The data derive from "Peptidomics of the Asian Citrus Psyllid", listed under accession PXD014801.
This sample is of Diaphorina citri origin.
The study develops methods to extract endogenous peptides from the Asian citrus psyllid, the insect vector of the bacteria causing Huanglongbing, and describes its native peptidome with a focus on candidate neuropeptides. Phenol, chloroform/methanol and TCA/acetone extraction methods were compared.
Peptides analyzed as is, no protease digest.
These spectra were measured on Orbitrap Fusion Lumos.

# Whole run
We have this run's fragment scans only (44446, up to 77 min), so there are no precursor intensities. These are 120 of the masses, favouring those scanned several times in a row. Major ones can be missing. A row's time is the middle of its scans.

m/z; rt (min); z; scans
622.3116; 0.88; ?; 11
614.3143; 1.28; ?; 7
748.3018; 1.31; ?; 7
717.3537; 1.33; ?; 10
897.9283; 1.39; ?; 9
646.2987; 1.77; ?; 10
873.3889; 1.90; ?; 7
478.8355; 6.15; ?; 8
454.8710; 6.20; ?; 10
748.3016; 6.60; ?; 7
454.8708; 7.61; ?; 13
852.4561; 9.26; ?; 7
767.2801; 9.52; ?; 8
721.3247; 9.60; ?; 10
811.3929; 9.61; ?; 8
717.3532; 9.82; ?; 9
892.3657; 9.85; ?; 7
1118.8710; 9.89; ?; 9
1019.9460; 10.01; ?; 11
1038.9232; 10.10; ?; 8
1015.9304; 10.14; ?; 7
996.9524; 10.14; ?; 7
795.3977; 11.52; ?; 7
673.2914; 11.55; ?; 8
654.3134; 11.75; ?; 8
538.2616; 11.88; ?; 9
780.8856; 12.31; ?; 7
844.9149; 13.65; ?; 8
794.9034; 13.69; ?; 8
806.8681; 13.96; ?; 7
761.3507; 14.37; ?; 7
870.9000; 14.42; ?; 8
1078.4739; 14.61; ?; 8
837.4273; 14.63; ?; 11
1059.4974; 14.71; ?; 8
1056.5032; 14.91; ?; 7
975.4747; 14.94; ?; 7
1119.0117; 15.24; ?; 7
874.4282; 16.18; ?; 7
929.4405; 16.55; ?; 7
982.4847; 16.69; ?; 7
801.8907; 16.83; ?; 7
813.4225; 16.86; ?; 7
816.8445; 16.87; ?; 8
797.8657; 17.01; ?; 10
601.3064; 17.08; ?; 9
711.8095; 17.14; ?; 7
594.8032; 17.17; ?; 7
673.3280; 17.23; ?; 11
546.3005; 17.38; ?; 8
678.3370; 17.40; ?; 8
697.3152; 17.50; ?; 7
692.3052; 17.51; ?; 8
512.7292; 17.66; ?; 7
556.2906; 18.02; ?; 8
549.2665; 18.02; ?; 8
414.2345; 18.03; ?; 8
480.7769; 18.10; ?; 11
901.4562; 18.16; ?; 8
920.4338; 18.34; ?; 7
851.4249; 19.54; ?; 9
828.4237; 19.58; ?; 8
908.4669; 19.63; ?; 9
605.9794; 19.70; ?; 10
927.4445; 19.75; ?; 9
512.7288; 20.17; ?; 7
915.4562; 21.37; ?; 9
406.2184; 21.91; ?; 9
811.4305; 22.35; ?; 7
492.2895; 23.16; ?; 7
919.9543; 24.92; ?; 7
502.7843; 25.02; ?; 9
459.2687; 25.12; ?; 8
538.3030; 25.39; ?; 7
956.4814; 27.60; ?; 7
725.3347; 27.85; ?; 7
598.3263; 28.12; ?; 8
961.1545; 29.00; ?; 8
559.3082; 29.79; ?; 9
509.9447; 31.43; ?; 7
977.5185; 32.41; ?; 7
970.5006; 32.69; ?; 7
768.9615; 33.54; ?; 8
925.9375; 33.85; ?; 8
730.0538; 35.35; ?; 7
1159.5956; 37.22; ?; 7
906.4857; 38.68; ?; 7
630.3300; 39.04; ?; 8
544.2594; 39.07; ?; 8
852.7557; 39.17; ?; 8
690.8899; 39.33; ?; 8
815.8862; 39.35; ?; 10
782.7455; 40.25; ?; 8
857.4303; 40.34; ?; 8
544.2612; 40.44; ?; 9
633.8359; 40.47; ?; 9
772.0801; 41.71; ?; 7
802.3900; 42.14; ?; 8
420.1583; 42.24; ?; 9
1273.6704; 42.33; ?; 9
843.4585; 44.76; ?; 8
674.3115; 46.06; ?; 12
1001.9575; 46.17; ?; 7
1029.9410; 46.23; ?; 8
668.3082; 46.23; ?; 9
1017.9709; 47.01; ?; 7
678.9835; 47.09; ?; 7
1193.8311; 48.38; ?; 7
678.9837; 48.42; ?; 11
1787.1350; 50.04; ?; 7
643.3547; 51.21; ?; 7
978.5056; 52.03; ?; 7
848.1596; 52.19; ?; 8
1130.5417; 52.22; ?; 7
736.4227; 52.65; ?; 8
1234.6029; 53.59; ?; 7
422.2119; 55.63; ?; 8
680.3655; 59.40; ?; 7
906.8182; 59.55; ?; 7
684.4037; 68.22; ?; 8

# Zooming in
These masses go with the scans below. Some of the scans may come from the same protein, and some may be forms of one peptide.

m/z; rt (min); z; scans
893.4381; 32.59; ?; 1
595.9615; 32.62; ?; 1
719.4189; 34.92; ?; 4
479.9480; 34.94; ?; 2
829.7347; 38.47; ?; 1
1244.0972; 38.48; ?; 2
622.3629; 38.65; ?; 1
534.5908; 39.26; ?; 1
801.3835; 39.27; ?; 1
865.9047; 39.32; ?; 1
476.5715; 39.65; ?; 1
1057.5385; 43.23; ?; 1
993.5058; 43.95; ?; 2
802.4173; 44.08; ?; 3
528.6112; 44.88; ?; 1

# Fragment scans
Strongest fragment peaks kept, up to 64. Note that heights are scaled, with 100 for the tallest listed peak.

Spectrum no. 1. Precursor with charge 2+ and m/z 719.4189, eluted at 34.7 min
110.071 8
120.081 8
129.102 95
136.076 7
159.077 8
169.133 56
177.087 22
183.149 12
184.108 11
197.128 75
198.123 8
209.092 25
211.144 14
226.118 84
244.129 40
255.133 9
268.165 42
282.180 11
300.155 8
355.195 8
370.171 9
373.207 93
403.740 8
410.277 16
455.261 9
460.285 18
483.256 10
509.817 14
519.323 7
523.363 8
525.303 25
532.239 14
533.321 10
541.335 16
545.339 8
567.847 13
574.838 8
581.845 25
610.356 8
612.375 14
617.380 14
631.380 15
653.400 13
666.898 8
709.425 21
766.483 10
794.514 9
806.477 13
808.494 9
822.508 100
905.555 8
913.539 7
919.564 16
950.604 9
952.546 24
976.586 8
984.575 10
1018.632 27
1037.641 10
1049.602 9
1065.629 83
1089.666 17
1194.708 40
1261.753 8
Interpreted peaks: y2 +AS at 177.087, y4 +PV at 373.207, y9 at 913.539, y10 +A at 984.575, y12 +PL at 1194.708, b2 +DK at 244.129, b5 +PLA at 525.303, b6 +K at 653.400, b7 +L at 766.483, b9 +GE at 952.546, b10 +I at 1065.629, b10++ at 533.321, b11++ +P at 581.845, b12 +V at 1261.753, b12++ at 631.380, b13++ +A at 666.898, y2-H2O at 159.077, y4-H2O at 355.195, b2-H2O at 226.118, b8-NH3 at 806.477, b8-NH3++ at 403.740, a10 at 1037.641, internal PV-CO at 169.133, internal PL-CO at 183.149, internal PV at 197.128, internal PL at 211.144, internal PVA at 268.165, internal PLA at 282.180, internal LGE at 300.155, internal KPLA at 410.277, internal PLAKL at 523.363
What it could be: {"DKPLAKLGEIPVAS": "very strong, 98%"}
Protein: 40S ribosomal protein S3 (Q0PWV7)

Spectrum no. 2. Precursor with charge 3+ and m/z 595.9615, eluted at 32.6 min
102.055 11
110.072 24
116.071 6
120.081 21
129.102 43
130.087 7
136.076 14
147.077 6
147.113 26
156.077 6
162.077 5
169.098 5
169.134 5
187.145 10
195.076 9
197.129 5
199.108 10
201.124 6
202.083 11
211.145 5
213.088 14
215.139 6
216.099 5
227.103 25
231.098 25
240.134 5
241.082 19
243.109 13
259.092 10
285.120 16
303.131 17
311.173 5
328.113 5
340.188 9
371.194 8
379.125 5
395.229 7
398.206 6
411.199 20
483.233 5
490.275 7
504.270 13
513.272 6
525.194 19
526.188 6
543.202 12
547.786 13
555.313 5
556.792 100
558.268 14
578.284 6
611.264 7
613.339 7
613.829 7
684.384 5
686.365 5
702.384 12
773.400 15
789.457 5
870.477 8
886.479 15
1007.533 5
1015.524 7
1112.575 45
Interpreted peaks: y2 +HS at 243.109, y4 +PA at 411.199, y5 +F at 558.268, y6 +K at 686.365, y7 +S at 773.400, y8 +L at 886.479, y9 +E at 1015.524, y10 +P at 1112.575, y10++ at 556.792, y11++ +I at 613.339, b2 +EE at 259.092, y10-H2O++ at 547.786, b2-H2O at 241.082, b3-H2O at 328.113, b5-H2O at 543.202, a1 at 102.055, a2 at 231.098, internal PA at 169.098, internal TI-CO at 187.145, internal TI-H2O at 197.129, internal PE-CO at 199.108, internal LS at 201.124, internal SN at 202.083, internal IP at 211.145, internal TI at 215.139, internal NT at 216.099, internal PE at 227.103, internal SNT-H2O at 285.120, internal SNT at 303.131, internal IPE at 340.188, internal PELSK at 555.313, internal PELSKF at 702.384, imm. H at 110.072, imm. F at 120.081
What it could be: {"EESNTIPELSKFPAHS": "very strong, 99%"}
Protein: Uncharacterized protein LOC103518882 (LOC103518882, A0A1S4EN62)

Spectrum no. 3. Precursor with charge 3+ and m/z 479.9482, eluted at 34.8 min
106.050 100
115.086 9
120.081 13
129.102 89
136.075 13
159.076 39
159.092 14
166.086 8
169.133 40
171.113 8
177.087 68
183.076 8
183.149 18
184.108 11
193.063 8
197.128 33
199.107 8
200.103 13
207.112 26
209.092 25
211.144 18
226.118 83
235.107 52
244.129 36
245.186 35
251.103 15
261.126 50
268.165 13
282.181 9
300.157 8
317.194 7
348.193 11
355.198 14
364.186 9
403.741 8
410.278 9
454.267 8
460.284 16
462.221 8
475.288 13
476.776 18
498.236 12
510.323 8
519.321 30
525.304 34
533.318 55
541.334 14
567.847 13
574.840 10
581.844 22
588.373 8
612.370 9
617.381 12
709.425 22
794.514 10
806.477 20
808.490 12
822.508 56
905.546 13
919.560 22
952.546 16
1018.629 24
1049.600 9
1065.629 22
The same neutral mass as scan 1, in a different charge state and at about the same time. Shared peaks include scan 1's b2, b5, b9, b10, b10++, b11++ and y2.
Interpreted peaks: y1 +S at 106.050, y2 +A at 177.087, b2 +DK at 244.129, b4 +PL at 454.267, b5 +A at 525.304, b9 at 952.546, b9++ at 476.776, b10 +I at 1065.629, b10++ at 533.318, b11++ +P at 581.844, y2-H2O at 159.076, y4-H2O at 355.198, b2-H2O at 226.118, b8-NH3 at 806.477, b8-NH3++ at 403.741, internal PVA at 268.165, internal PLA at 282.181, internal LGE at 300.157, internal KPLA at 410.278
What it could be: {"DKPLAKLGEIPVAS": "very strong, 98%"}
Protein: 40S ribosomal protein S3 (Q0PWV7)

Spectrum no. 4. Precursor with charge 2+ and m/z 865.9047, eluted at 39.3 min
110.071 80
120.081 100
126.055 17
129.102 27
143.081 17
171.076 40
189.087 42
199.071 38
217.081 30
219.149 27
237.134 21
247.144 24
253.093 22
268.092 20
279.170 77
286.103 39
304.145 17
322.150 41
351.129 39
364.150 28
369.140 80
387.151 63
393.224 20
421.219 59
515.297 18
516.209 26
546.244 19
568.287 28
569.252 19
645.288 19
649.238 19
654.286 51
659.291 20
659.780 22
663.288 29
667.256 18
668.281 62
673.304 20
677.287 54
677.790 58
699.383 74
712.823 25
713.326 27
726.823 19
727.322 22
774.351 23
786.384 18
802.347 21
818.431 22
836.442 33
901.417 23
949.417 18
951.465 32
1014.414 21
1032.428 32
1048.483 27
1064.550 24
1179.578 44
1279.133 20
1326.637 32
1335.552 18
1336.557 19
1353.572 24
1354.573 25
Interpreted peaks: y2 +FL at 279.170, y4 +HV at 515.297, y6 +PS at 699.383, y7 +H at 836.442, y8 +D at 951.465, y9 +I at 1064.550, y10 +D at 1179.578, y11 +F at 1326.637, b2 +ES at 217.081, b6 at 667.256, b9 +IDH at 1032.428, b12 +PSH at 1353.572, b12++ at 677.287, b13++ +V at 726.823, y7-H2O at 818.431, b2-H2O at 199.071, b3-H2O at 286.103, b4-H2O at 387.151, b9-H2O at 1014.414, b12-H2O at 1335.552, b12-H2O++ at 668.281, a2 at 189.087, internal VF-CO at 219.149, internal HV at 237.134, internal VF at 247.144, internal DH at 253.093, internal HPS at 322.150, internal TFD at 364.150, internal PSHV at 421.219, internal PSHVF at 568.287, imm. H at 110.071, imm. F at 120.081, b12++ M+1 at 677.790, b13++ M+1 at 727.322, b12-H2O M+1 at 1336.557, b12 M+1 at 1354.573
What it could be: {"ESSTFDIDHPSHVFL": "very strong, 99%"}
Protein: Uncharacterized protein LOC113469268 (LOC113469268, A0A3Q0J7F0)

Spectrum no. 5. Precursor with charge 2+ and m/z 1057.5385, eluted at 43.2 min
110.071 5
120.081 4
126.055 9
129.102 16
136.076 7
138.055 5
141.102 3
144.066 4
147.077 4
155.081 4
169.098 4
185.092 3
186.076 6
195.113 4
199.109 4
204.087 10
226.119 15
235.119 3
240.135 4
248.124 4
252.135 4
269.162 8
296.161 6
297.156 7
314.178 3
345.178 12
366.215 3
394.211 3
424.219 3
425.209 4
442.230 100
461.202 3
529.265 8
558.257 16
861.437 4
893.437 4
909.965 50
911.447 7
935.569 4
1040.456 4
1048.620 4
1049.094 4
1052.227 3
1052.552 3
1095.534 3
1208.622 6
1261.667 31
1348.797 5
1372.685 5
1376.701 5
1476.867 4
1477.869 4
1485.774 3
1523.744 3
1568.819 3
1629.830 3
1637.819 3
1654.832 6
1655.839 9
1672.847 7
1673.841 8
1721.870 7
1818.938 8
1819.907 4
Interpreted peaks: y1 +Q at 147.077, y2 +T at 248.124, y3 +P at 345.178, y4 +P at 442.230, y5 +S at 529.265, b2 +HP at 235.119, b8 at 911.447, b10 +PS at 1095.534, b11 +L at 1208.622, b15 at 1672.847, y4-H2O at 424.219, y4-NH3 at 425.209, b8-H2O at 893.437, b15-H2O at 1654.832, internal PPT at 296.161, imm. H at 110.071, imm. Y at 136.076, b15-H2O M+1 at 1655.839, b15 M+1 at 1673.841
What it could be: {"HPPICVYTPSLYLTSPPTQ": "very strong, 99%"}
Protein: Uncharacterized protein LOC113469268 (LOC113469268, A0A3Q0J7F0)

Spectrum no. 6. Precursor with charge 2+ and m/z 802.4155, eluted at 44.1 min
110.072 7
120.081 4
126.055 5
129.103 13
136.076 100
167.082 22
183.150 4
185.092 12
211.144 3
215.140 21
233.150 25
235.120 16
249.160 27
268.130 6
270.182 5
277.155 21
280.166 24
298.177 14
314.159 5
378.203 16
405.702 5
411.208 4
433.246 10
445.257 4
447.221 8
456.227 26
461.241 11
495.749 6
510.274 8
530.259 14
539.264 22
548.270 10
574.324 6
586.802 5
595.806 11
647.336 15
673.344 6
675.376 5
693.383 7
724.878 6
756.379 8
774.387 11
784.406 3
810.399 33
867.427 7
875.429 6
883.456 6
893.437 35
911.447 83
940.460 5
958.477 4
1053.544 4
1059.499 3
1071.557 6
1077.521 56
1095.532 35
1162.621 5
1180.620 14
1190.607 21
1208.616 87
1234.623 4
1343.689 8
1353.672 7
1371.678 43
Against scan 5, this peptide measures about 510.25 Da lighter. Recurring here: scan 5's b2, b8, b10 and b11.
Interpreted peaks: y2 +LT at 233.150, y6 at 693.383, b2 +HP at 235.120, b4 +PI at 445.257, b5 +C at 548.270, b6 +V at 647.336, b7 +Y at 810.399, b7++ at 405.702, b8 +T at 911.447, b8++ at 456.227, b10 +PS at 1095.532, b11 +L at 1208.616, b12 +Y at 1371.678, y2-H2O at 215.140, y3-H2O at 378.203, y6-H2O at 675.376, b3-H2O at 314.159, b5-H2O at 530.259, b8-H2O at 893.437, b8-H2O++ at 447.221, b9-H2O++ at 495.749, b10-H2O at 1077.521, b10-H2O++ at 539.264, b11-H2O at 1190.607, b11-H2O++ at 595.806, b12-H2O at 1353.672, a8 at 883.456, a11 at 1180.620, a12 at 1343.689, internal PS-H2O at 167.082, internal PI-CO at 183.150, internal PS at 185.092, internal PI at 211.144, internal LY-CO at 249.160, internal LY at 277.155, internal PSL-H2O at 280.166, internal PSL at 298.177, internal PPIC at 411.208, internal VYTP at 461.241, internal PPICV at 510.274, internal PSLYL at 574.324, internal PPICVY at 673.344, imm. H at 110.072, imm. Y at 136.076
What it could be: {"HPPICVYTPSLYLT": "very strong, 99%"}
Protein: Uncharacterized protein LOC113469268 (LOC113469268, A0A3Q0J7F0)

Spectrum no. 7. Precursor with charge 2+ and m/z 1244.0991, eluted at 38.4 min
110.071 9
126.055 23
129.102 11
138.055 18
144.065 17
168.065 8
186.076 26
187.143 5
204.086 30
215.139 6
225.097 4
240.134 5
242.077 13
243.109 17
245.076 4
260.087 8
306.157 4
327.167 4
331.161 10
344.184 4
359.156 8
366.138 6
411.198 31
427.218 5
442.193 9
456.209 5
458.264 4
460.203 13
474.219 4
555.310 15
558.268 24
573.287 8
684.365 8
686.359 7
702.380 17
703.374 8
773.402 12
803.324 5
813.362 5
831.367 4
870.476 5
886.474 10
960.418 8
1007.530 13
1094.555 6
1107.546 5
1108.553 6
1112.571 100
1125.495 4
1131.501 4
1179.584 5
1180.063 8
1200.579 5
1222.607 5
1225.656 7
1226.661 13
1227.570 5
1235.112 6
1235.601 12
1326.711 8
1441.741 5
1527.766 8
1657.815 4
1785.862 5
Compared with scan 2, the neutral mass is about 701.32 Da heavier. The peaks in common include that scan's y2, y4, y5, y6, y7, y8 and y10. Moved by the same mass: scan 2's b2 to 960.418 (b9 here).
Interpreted peaks: y2 +HS at 243.109, y4 +PA at 411.198, y5 +F at 558.268, y6 +K at 686.359, y7 +S at 773.402, y8 +L at 886.474, y10 +PE at 1112.571, y11 +I at 1225.656, y12 +T at 1326.711, y14 +SN at 1527.766, y16 +EE at 1785.862, b3 +DSG at 260.087, b4 +V at 359.156, b5 +T at 460.203, b6 +L at 573.287, b8 +EE at 831.367, b9 +E at 960.418, y2-H2O at 225.097, y10-H2O at 1094.555, b3-H2O at 242.077, b5-H2O at 442.193, b8-H2O at 813.362, a4 at 331.161, internal TL-CO at 187.143, internal TL at 215.139, internal PAH at 306.157, internal PELS at 427.218, internal PELSK at 555.310, internal PELSKF at 702.380, imm. H at 110.071
What it could be: {"DSGVTLEEESNTIPELSKFPAHS": "very strong, 99%"}
Protein: Uncharacterized protein LOC103518882 (LOC103518882, A0A1S4EN62)

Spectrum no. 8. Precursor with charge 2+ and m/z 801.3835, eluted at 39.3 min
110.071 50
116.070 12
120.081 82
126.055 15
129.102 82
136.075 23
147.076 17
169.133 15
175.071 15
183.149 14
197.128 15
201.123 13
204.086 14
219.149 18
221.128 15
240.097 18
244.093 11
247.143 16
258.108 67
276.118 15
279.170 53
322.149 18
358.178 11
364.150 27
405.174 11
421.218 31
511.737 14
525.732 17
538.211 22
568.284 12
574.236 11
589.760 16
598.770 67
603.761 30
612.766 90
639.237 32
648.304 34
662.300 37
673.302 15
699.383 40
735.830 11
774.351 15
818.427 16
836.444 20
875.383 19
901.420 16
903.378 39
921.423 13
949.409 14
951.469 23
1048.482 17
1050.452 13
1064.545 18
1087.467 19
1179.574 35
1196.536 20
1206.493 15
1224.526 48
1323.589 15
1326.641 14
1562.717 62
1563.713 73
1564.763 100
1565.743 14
Compared with scan 4, the neutral mass is about 129.04 Da lighter. Recurring here: that scan's y2, y6, y7, y8, y9, y10 and y11. Moved by the same mass, divided by the ion's charge: scan 4's b6 to 538.211 (b5 here), b9 to 903.378 (b8 here), b12 to 1224.526 (b11 here), b12++ to 612.766 (b11++ here), b13++ to 662.300 (b12++ here).
Interpreted peaks: y2 +FL at 279.170, y6 at 699.383, y7 +H at 836.444, y8 +D at 951.469, y9 +I at 1064.545, y10 +D at 1179.574, y11 +F at 1326.641, b2 +SS at 175.071, b3 +T at 276.118, b5 +FD at 538.211, b8 +IDH at 903.378, b10 +PS at 1087.467, b11 +H at 1224.526, b11++ at 612.766, b12 +V at 1323.589, b12++ at 662.300, b13++ +F at 735.830, y7-H2O at 818.427, b3-H2O at 258.108, b4-H2O at 405.174, b11-H2O++ at 603.761, a2 at 147.076, a8 at 875.383, a11 at 1196.536, internal VF-CO at 219.149, internal VF at 247.143, internal HPS at 322.149, internal TFD at 364.150, internal PSHV at 421.218, internal PSHVF at 568.284, imm. H at 110.071, imm. F at 120.081
What it could be: {"SSTFDIDHPSHVFL": "very strong, 99%"}
Protein: Uncharacterized protein LOC113469268 (LOC113469268, A0A3Q0J7F0)

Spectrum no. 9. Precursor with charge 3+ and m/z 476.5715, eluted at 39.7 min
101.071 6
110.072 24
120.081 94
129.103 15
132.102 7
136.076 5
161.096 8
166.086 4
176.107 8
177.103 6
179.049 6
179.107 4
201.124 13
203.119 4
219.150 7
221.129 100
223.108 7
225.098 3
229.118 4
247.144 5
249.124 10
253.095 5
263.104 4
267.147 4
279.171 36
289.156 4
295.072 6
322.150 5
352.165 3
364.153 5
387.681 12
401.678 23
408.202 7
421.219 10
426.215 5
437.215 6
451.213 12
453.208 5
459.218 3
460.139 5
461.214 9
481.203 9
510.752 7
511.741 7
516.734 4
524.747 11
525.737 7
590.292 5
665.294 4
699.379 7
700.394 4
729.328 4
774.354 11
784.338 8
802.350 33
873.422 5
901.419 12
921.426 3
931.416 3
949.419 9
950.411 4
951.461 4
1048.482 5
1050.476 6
Relative to scan 8, the neutral mass is about 174.06 Da lighter. Recurring here: scan 8's y2, y6 and y8. Shifted by that mass, divided by the ion's charge: that scan's b5 to 364.153 (b3 here), b8 to 729.328 (b6 here), b11 to 1050.476 (b9 here), b11++ to 525.737 (b9++ here).
Interpreted peaks: y1 +L at 132.102, y2 +F at 279.171, y6 at 699.379, y8 +DH at 951.461, y10++ +DI at 590.292, b2 +TF at 249.124, b3 +D at 364.153, b6 +IDH at 729.328, b9 +PSH at 1050.476, b9++ at 525.737, b4-H2O at 459.218, b9-H2O++ at 516.734, a2 at 221.129, internal DI-CO at 201.124, internal VF-CO at 219.150, internal SH at 225.098, internal DI at 229.118, internal VF at 247.144, internal DH at 253.095, internal FD at 263.104, internal HPS at 322.150, internal PSHV at 421.219, internal DIDH at 481.203, imm. H at 110.072, imm. F at 120.081
What it could be: {"TFDIDHPSHVFL": "very strong, 99%"}
Protein: Uncharacterized protein LOC113469268 (LOC113469268, A0A3Q0J7F0)

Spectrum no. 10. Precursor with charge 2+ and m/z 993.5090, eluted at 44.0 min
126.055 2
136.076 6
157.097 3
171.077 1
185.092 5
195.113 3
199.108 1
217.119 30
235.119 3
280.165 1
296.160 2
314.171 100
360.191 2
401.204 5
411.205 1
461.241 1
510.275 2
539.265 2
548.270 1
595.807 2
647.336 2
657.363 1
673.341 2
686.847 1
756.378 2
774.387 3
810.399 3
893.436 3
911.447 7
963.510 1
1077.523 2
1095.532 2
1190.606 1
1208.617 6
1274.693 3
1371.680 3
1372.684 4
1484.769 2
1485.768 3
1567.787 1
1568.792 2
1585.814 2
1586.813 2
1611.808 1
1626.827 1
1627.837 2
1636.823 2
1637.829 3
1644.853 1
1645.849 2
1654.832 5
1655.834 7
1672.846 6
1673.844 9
Against scan 5, this peptide measures about 128.06 Da lighter. Shared peaks include that scan's b2, b8, b10, b11 and b15. Shifted by that mass: scan 5's y3 to 217.119 (y2 here), y4 to 314.171 (y3 here), y5 to 401.204 (y4 here).
Interpreted peaks: y2 +PT at 217.119, y3 +P at 314.171, y4 +S at 401.204, y15 at 1654.832, b2 +HP at 235.119, b5 +PIC at 548.270, b6 +V at 647.336, b7 +Y at 810.399, b8 +T at 911.447, b10 +PS at 1095.532, b11 +L at 1208.617, b12 +Y at 1371.680, b13 +L at 1484.769, b14 +T at 1585.814, b15 +S at 1672.846, y2-H2O at 199.108, y3-H2O at 296.160, y15-H2O at 1636.823, b8-H2O at 893.436, b10-H2O at 1077.523, b10-H2O++ at 539.265, b11-H2O at 1190.606, b11-H2O++ at 595.807, a15 at 1644.853, internal PS-CO at 157.097, internal PS at 185.092, internal PP at 195.113, internal PPIC at 411.205, internal VYTP at 461.241, internal PPICV at 510.275, internal PPICVY at 673.341, imm. Y at 136.076, b12 M+1 at 1372.684, b13 M+1 at 1485.768, b14 M+1 at 1586.813, y15-H2O M+1 at 1637.829, a15 M+1 at 1645.849, y15 M+1 at 1655.834, b15 M+1 at 1673.844
What it could be: {"HPPICVYTPSLYLTSPPT": "very strong, 99%"}
Protein: Uncharacterized protein LOC113469268 (LOC113469268, A0A3Q0J7F0)

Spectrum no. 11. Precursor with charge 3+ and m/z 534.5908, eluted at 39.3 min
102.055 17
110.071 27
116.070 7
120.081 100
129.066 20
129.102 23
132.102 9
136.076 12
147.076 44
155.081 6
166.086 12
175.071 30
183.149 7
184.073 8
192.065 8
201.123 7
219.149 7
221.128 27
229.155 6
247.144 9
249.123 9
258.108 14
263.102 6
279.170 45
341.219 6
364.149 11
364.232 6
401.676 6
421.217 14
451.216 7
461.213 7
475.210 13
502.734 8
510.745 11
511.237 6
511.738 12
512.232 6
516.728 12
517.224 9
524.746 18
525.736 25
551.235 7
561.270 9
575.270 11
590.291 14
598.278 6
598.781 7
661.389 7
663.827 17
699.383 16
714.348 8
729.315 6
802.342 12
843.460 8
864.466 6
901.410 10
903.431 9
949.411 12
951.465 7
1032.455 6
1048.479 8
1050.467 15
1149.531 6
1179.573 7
Same neutral mass as scan 8, at another charge and at about the same time. The peaks in common include scan 8's b2, y2, y6, y8 and y10.
Interpreted peaks: y1 +L at 132.102, y2 +F at 279.170, y6 at 699.383, y8 +DH at 951.465, y10 +DI at 1179.573, y10++ at 590.291, y11++ +F at 663.827, y12++ +T at 714.348, b2 +SS at 175.071, b3-H2O at 258.108, a2 at 147.076, internal TFD at 364.149, internal PSHV at 421.217, imm. H at 110.071, imm. F at 120.081
What it could be: {"SSTFDIDHPSHVFL": "very strong, 99%"}
Protein: Uncharacterized protein LOC113469268 (LOC113469268, A0A3Q0J7F0)

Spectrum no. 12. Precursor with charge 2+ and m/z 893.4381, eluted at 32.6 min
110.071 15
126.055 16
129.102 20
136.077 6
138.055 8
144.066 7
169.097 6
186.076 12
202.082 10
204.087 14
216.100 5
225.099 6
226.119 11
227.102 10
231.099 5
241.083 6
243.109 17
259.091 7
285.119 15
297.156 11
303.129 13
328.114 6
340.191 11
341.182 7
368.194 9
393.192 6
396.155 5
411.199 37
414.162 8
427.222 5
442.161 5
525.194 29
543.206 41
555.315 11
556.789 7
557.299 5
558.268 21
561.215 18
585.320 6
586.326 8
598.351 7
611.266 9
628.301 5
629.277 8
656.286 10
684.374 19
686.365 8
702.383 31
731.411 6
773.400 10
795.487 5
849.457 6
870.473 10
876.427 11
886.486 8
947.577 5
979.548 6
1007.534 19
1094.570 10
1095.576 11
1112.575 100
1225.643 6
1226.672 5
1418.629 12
The same neutral mass as scan 2, in a different charge state and at about the same time. Recurring here: scan 2's y2, y4, y5, y6, y7, y8, y10 and y10++.
Interpreted peaks: y2 +HS at 243.109, y4 +PA at 411.199, y5 +F at 558.268, y6 +K at 686.365, y7 +S at 773.400, y8 +L at 886.486, y10 +PE at 1112.575, y10++ at 556.789, y11 +I at 1225.643, b2 +EE at 259.091, b5 +SNT at 561.215, y2-H2O at 225.099, y4-H2O at 393.192, y10-H2O at 1094.570, b2-H2O at 241.083, b3-H2O at 328.114, b4-H2O at 442.161, b5-H2O at 543.206, b6-H2O at 656.286, a2 at 231.099, internal PA at 169.097, internal SN at 202.082, internal NT at 216.100, internal PE at 227.102, internal SNT-H2O at 285.119, internal SNT at 303.129, internal PELSK at 555.315, internal PELSKF at 702.383, imm. H at 110.071, y10-H2O M+1 at 1095.576
What it could be: {"EESNTIPELSKFPAHS": "very strong, 99%"}
Protein: Uncharacterized protein LOC103518882 (LOC103518882, A0A1S4EN62)

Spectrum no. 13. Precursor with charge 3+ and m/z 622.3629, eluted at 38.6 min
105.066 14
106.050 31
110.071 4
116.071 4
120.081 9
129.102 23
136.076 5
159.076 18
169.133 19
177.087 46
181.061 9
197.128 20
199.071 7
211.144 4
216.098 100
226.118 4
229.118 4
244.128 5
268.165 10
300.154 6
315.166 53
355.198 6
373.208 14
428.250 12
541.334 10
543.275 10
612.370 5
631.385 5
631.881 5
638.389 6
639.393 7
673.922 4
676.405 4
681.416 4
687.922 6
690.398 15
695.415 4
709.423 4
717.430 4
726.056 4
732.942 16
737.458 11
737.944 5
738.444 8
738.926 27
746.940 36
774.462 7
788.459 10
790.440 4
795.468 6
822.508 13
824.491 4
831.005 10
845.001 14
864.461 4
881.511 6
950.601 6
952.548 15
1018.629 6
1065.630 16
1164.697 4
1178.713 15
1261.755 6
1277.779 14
Relative to scan 1, this peptide measures about 427.24 Da heavier. The peaks in common include that scan's y2 and y4. Moved by the same mass, divided by the ion's charge: that scan's b5 to 952.548 (b9 here), b10++ to 746.940 (b14++ here), b11++ to 795.468 (b15++ here), b12++ to 845.001 (b16++ here).
Interpreted peaks: y1 +S at 106.050, y2 +A at 177.087, y4 +PV at 373.208, b2 +SQ at 216.098, b3 +V at 315.166, b4 +L at 428.250, b5 +D at 543.275, b8 +KPL at 881.511, b9 +A at 952.548, b13++ at 690.398, b14++ +I at 746.940, b15++ +P at 795.468, b16++ +V at 845.001, y2-H2O at 159.076, y4-H2O at 355.198, b2-NH3 at 199.071, internal PV-CO at 169.133, internal PV at 197.128, internal PL at 211.144, internal LD at 229.118, internal DK at 244.128, internal PVA at 268.165, internal LGE at 300.154
What it could be: {"SQVLDKPLAKLGEIPVAS": "very strong, 99%"}
Protein: 40S ribosomal protein S3 (Q0PWV7)

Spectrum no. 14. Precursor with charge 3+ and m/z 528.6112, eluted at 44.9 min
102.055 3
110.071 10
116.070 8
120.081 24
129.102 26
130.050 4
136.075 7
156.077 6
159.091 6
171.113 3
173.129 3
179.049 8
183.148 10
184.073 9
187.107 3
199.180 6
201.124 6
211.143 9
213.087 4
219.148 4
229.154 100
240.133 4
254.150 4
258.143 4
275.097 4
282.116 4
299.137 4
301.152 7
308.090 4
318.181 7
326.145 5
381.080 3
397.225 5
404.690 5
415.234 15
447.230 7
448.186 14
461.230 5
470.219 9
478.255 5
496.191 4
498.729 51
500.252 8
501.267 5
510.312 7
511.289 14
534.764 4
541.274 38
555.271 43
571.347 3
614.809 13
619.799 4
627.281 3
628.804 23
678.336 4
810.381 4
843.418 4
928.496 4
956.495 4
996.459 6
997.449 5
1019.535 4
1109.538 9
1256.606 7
Interpreted peaks: y2 +PL at 229.154, b3 +TSH at 326.145, b7 at 810.381, b8++ +E at 470.219, b9 +G at 996.459, b9++ at 498.729, b10 +I at 1109.538, b10++ at 555.271, b11 +F at 1256.606, b11++ at 628.804, b12++ +V at 678.336, y2-H2O at 211.143, b11-H2O++ at 619.799, internal GI at 171.113, internal SL-CO at 173.129, internal SL at 201.124, internal GIF at 318.181, imm. E at 102.055, imm. H at 110.071, imm. F at 120.081
What it could be: {"TSHFSLHEGIFVPL": "very strong, 99%"}
Protein: Uncharacterized protein LOC113469268 (LOC113469268, A0A3Q0J7F0)

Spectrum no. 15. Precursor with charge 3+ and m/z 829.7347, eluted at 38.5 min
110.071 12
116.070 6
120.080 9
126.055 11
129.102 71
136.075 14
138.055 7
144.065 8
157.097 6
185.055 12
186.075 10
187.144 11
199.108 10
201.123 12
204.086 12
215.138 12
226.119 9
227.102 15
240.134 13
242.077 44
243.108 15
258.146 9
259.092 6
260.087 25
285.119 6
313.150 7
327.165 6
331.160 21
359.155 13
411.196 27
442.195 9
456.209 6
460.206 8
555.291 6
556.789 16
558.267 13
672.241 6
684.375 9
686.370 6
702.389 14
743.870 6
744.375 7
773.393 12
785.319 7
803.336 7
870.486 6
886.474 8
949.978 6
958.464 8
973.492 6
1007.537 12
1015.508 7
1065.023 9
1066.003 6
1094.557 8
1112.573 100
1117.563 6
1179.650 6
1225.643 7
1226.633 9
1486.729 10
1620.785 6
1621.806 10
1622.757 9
The same neutral mass as scan 7, in a different charge state and at about the same time. Recurring here: scan 7's y2, y4, y5, y6, y7, y8, y10 and y11.
Interpreted peaks: y2 +HS at 243.108, y4 +PA at 411.196, y5 +F at 558.267, y6 +K at 686.370, y7 +S at 773.393, y8 +L at 886.474, y9 +E at 1015.508, y10 +P at 1112.573, y10++ at 556.789, y11 +I at 1225.643, y19++ at 1065.023, b3 +DSG at 260.087, b4 +V at 359.155, b5 +T at 460.206, y10-H2O at 1094.557, b2-H2O at 185.055, b3-H2O at 242.077, b5-H2O at 442.195, a4 at 331.160, internal GV-CO at 129.102, internal GV at 157.097, internal TL-CO at 187.144, internal PE-CO at 199.108, internal VT at 201.123, internal TL at 215.138, internal PE at 227.102, internal GVT-H2O at 240.134, internal GVT at 258.146, internal EE at 259.092, imm. H at 110.071, imm. F at 120.080
What it could be: {"DSGVTLEEESNTIPELSKFPAHS": "very strong, 99%"}
Protein: Uncharacterized protein LOC103518882 (LOC103518882, A0A1S4EN62)

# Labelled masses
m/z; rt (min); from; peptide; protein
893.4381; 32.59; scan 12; EESNTIPELSKFPAHS; Uncharacterized protein LOC103518882 (A0A1S4EN62)
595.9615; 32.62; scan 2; EESNTIPELSKFPAHS; Uncharacterized protein LOC103518882 (A0A1S4EN62)
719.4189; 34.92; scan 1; DKPLAKLGEIPVAS; 40S ribosomal protein S3 (Q0PWV7)
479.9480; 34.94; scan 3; DKPLAKLGEIPVAS; 40S ribosomal protein S3 (Q0PWV7)
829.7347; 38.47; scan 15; DSGVTLEEESNTIPELSKFPAHS; Uncharacterized protein LOC103518882 (A0A1S4EN62)
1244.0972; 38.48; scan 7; DSGVTLEEESNTIPELSKFPAHS; Uncharacterized protein LOC103518882 (A0A1S4EN62)
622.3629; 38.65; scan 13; SQVLDKPLAKLGEIPVAS; 40S ribosomal protein S3 (Q0PWV7)
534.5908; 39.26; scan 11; SSTFDIDHPSHVFL; Uncharacterized protein LOC113469268 (A0A3Q0J7F0)
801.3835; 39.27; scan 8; SSTFDIDHPSHVFL; Uncharacterized protein LOC113469268 (A0A3Q0J7F0)
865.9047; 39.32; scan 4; ESSTFDIDHPSHVFL; Uncharacterized protein LOC113469268 (A0A3Q0J7F0)
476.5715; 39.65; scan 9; TFDIDHPSHVFL; Uncharacterized protein LOC113469268 (A0A3Q0J7F0)
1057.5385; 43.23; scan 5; HPPICVYTPSLYLTSPPTQ; Uncharacterized protein LOC113469268 (A0A3Q0J7F0)
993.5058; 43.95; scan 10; HPPICVYTPSLYLTSPPT; Uncharacterized protein LOC113469268 (A0A3Q0J7F0)
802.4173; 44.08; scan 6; HPPICVYTPSLYLT; Uncharacterized protein LOC113469268 (A0A3Q0J7F0)
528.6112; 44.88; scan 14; TSHFSLHEGIFVPL; Uncharacterized protein LOC113469268 (A0A3Q0J7F0)

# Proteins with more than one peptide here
- Scans 1, 3 and 13: 2 peptides of 40S ribosomal protein S3 (Q0PWV7). These scans cover residues 203-220 of its 220 residues.
- Scans 2, 7, 12 and 15: 2 peptides of Uncharacterized protein LOC103518882 (LOC103518882, A0A1S4EN62). These scans cover residues 103-125 of its 143 residues.
- Scans 4, 5, 6, 8, 9, 10, 11 and 14: 7 peptides of Uncharacterized protein LOC113469268 (LOC113469268, A0A3Q0J7F0). These scans cover residues 20-38, 278-292 and 473-486 of its 553 residues.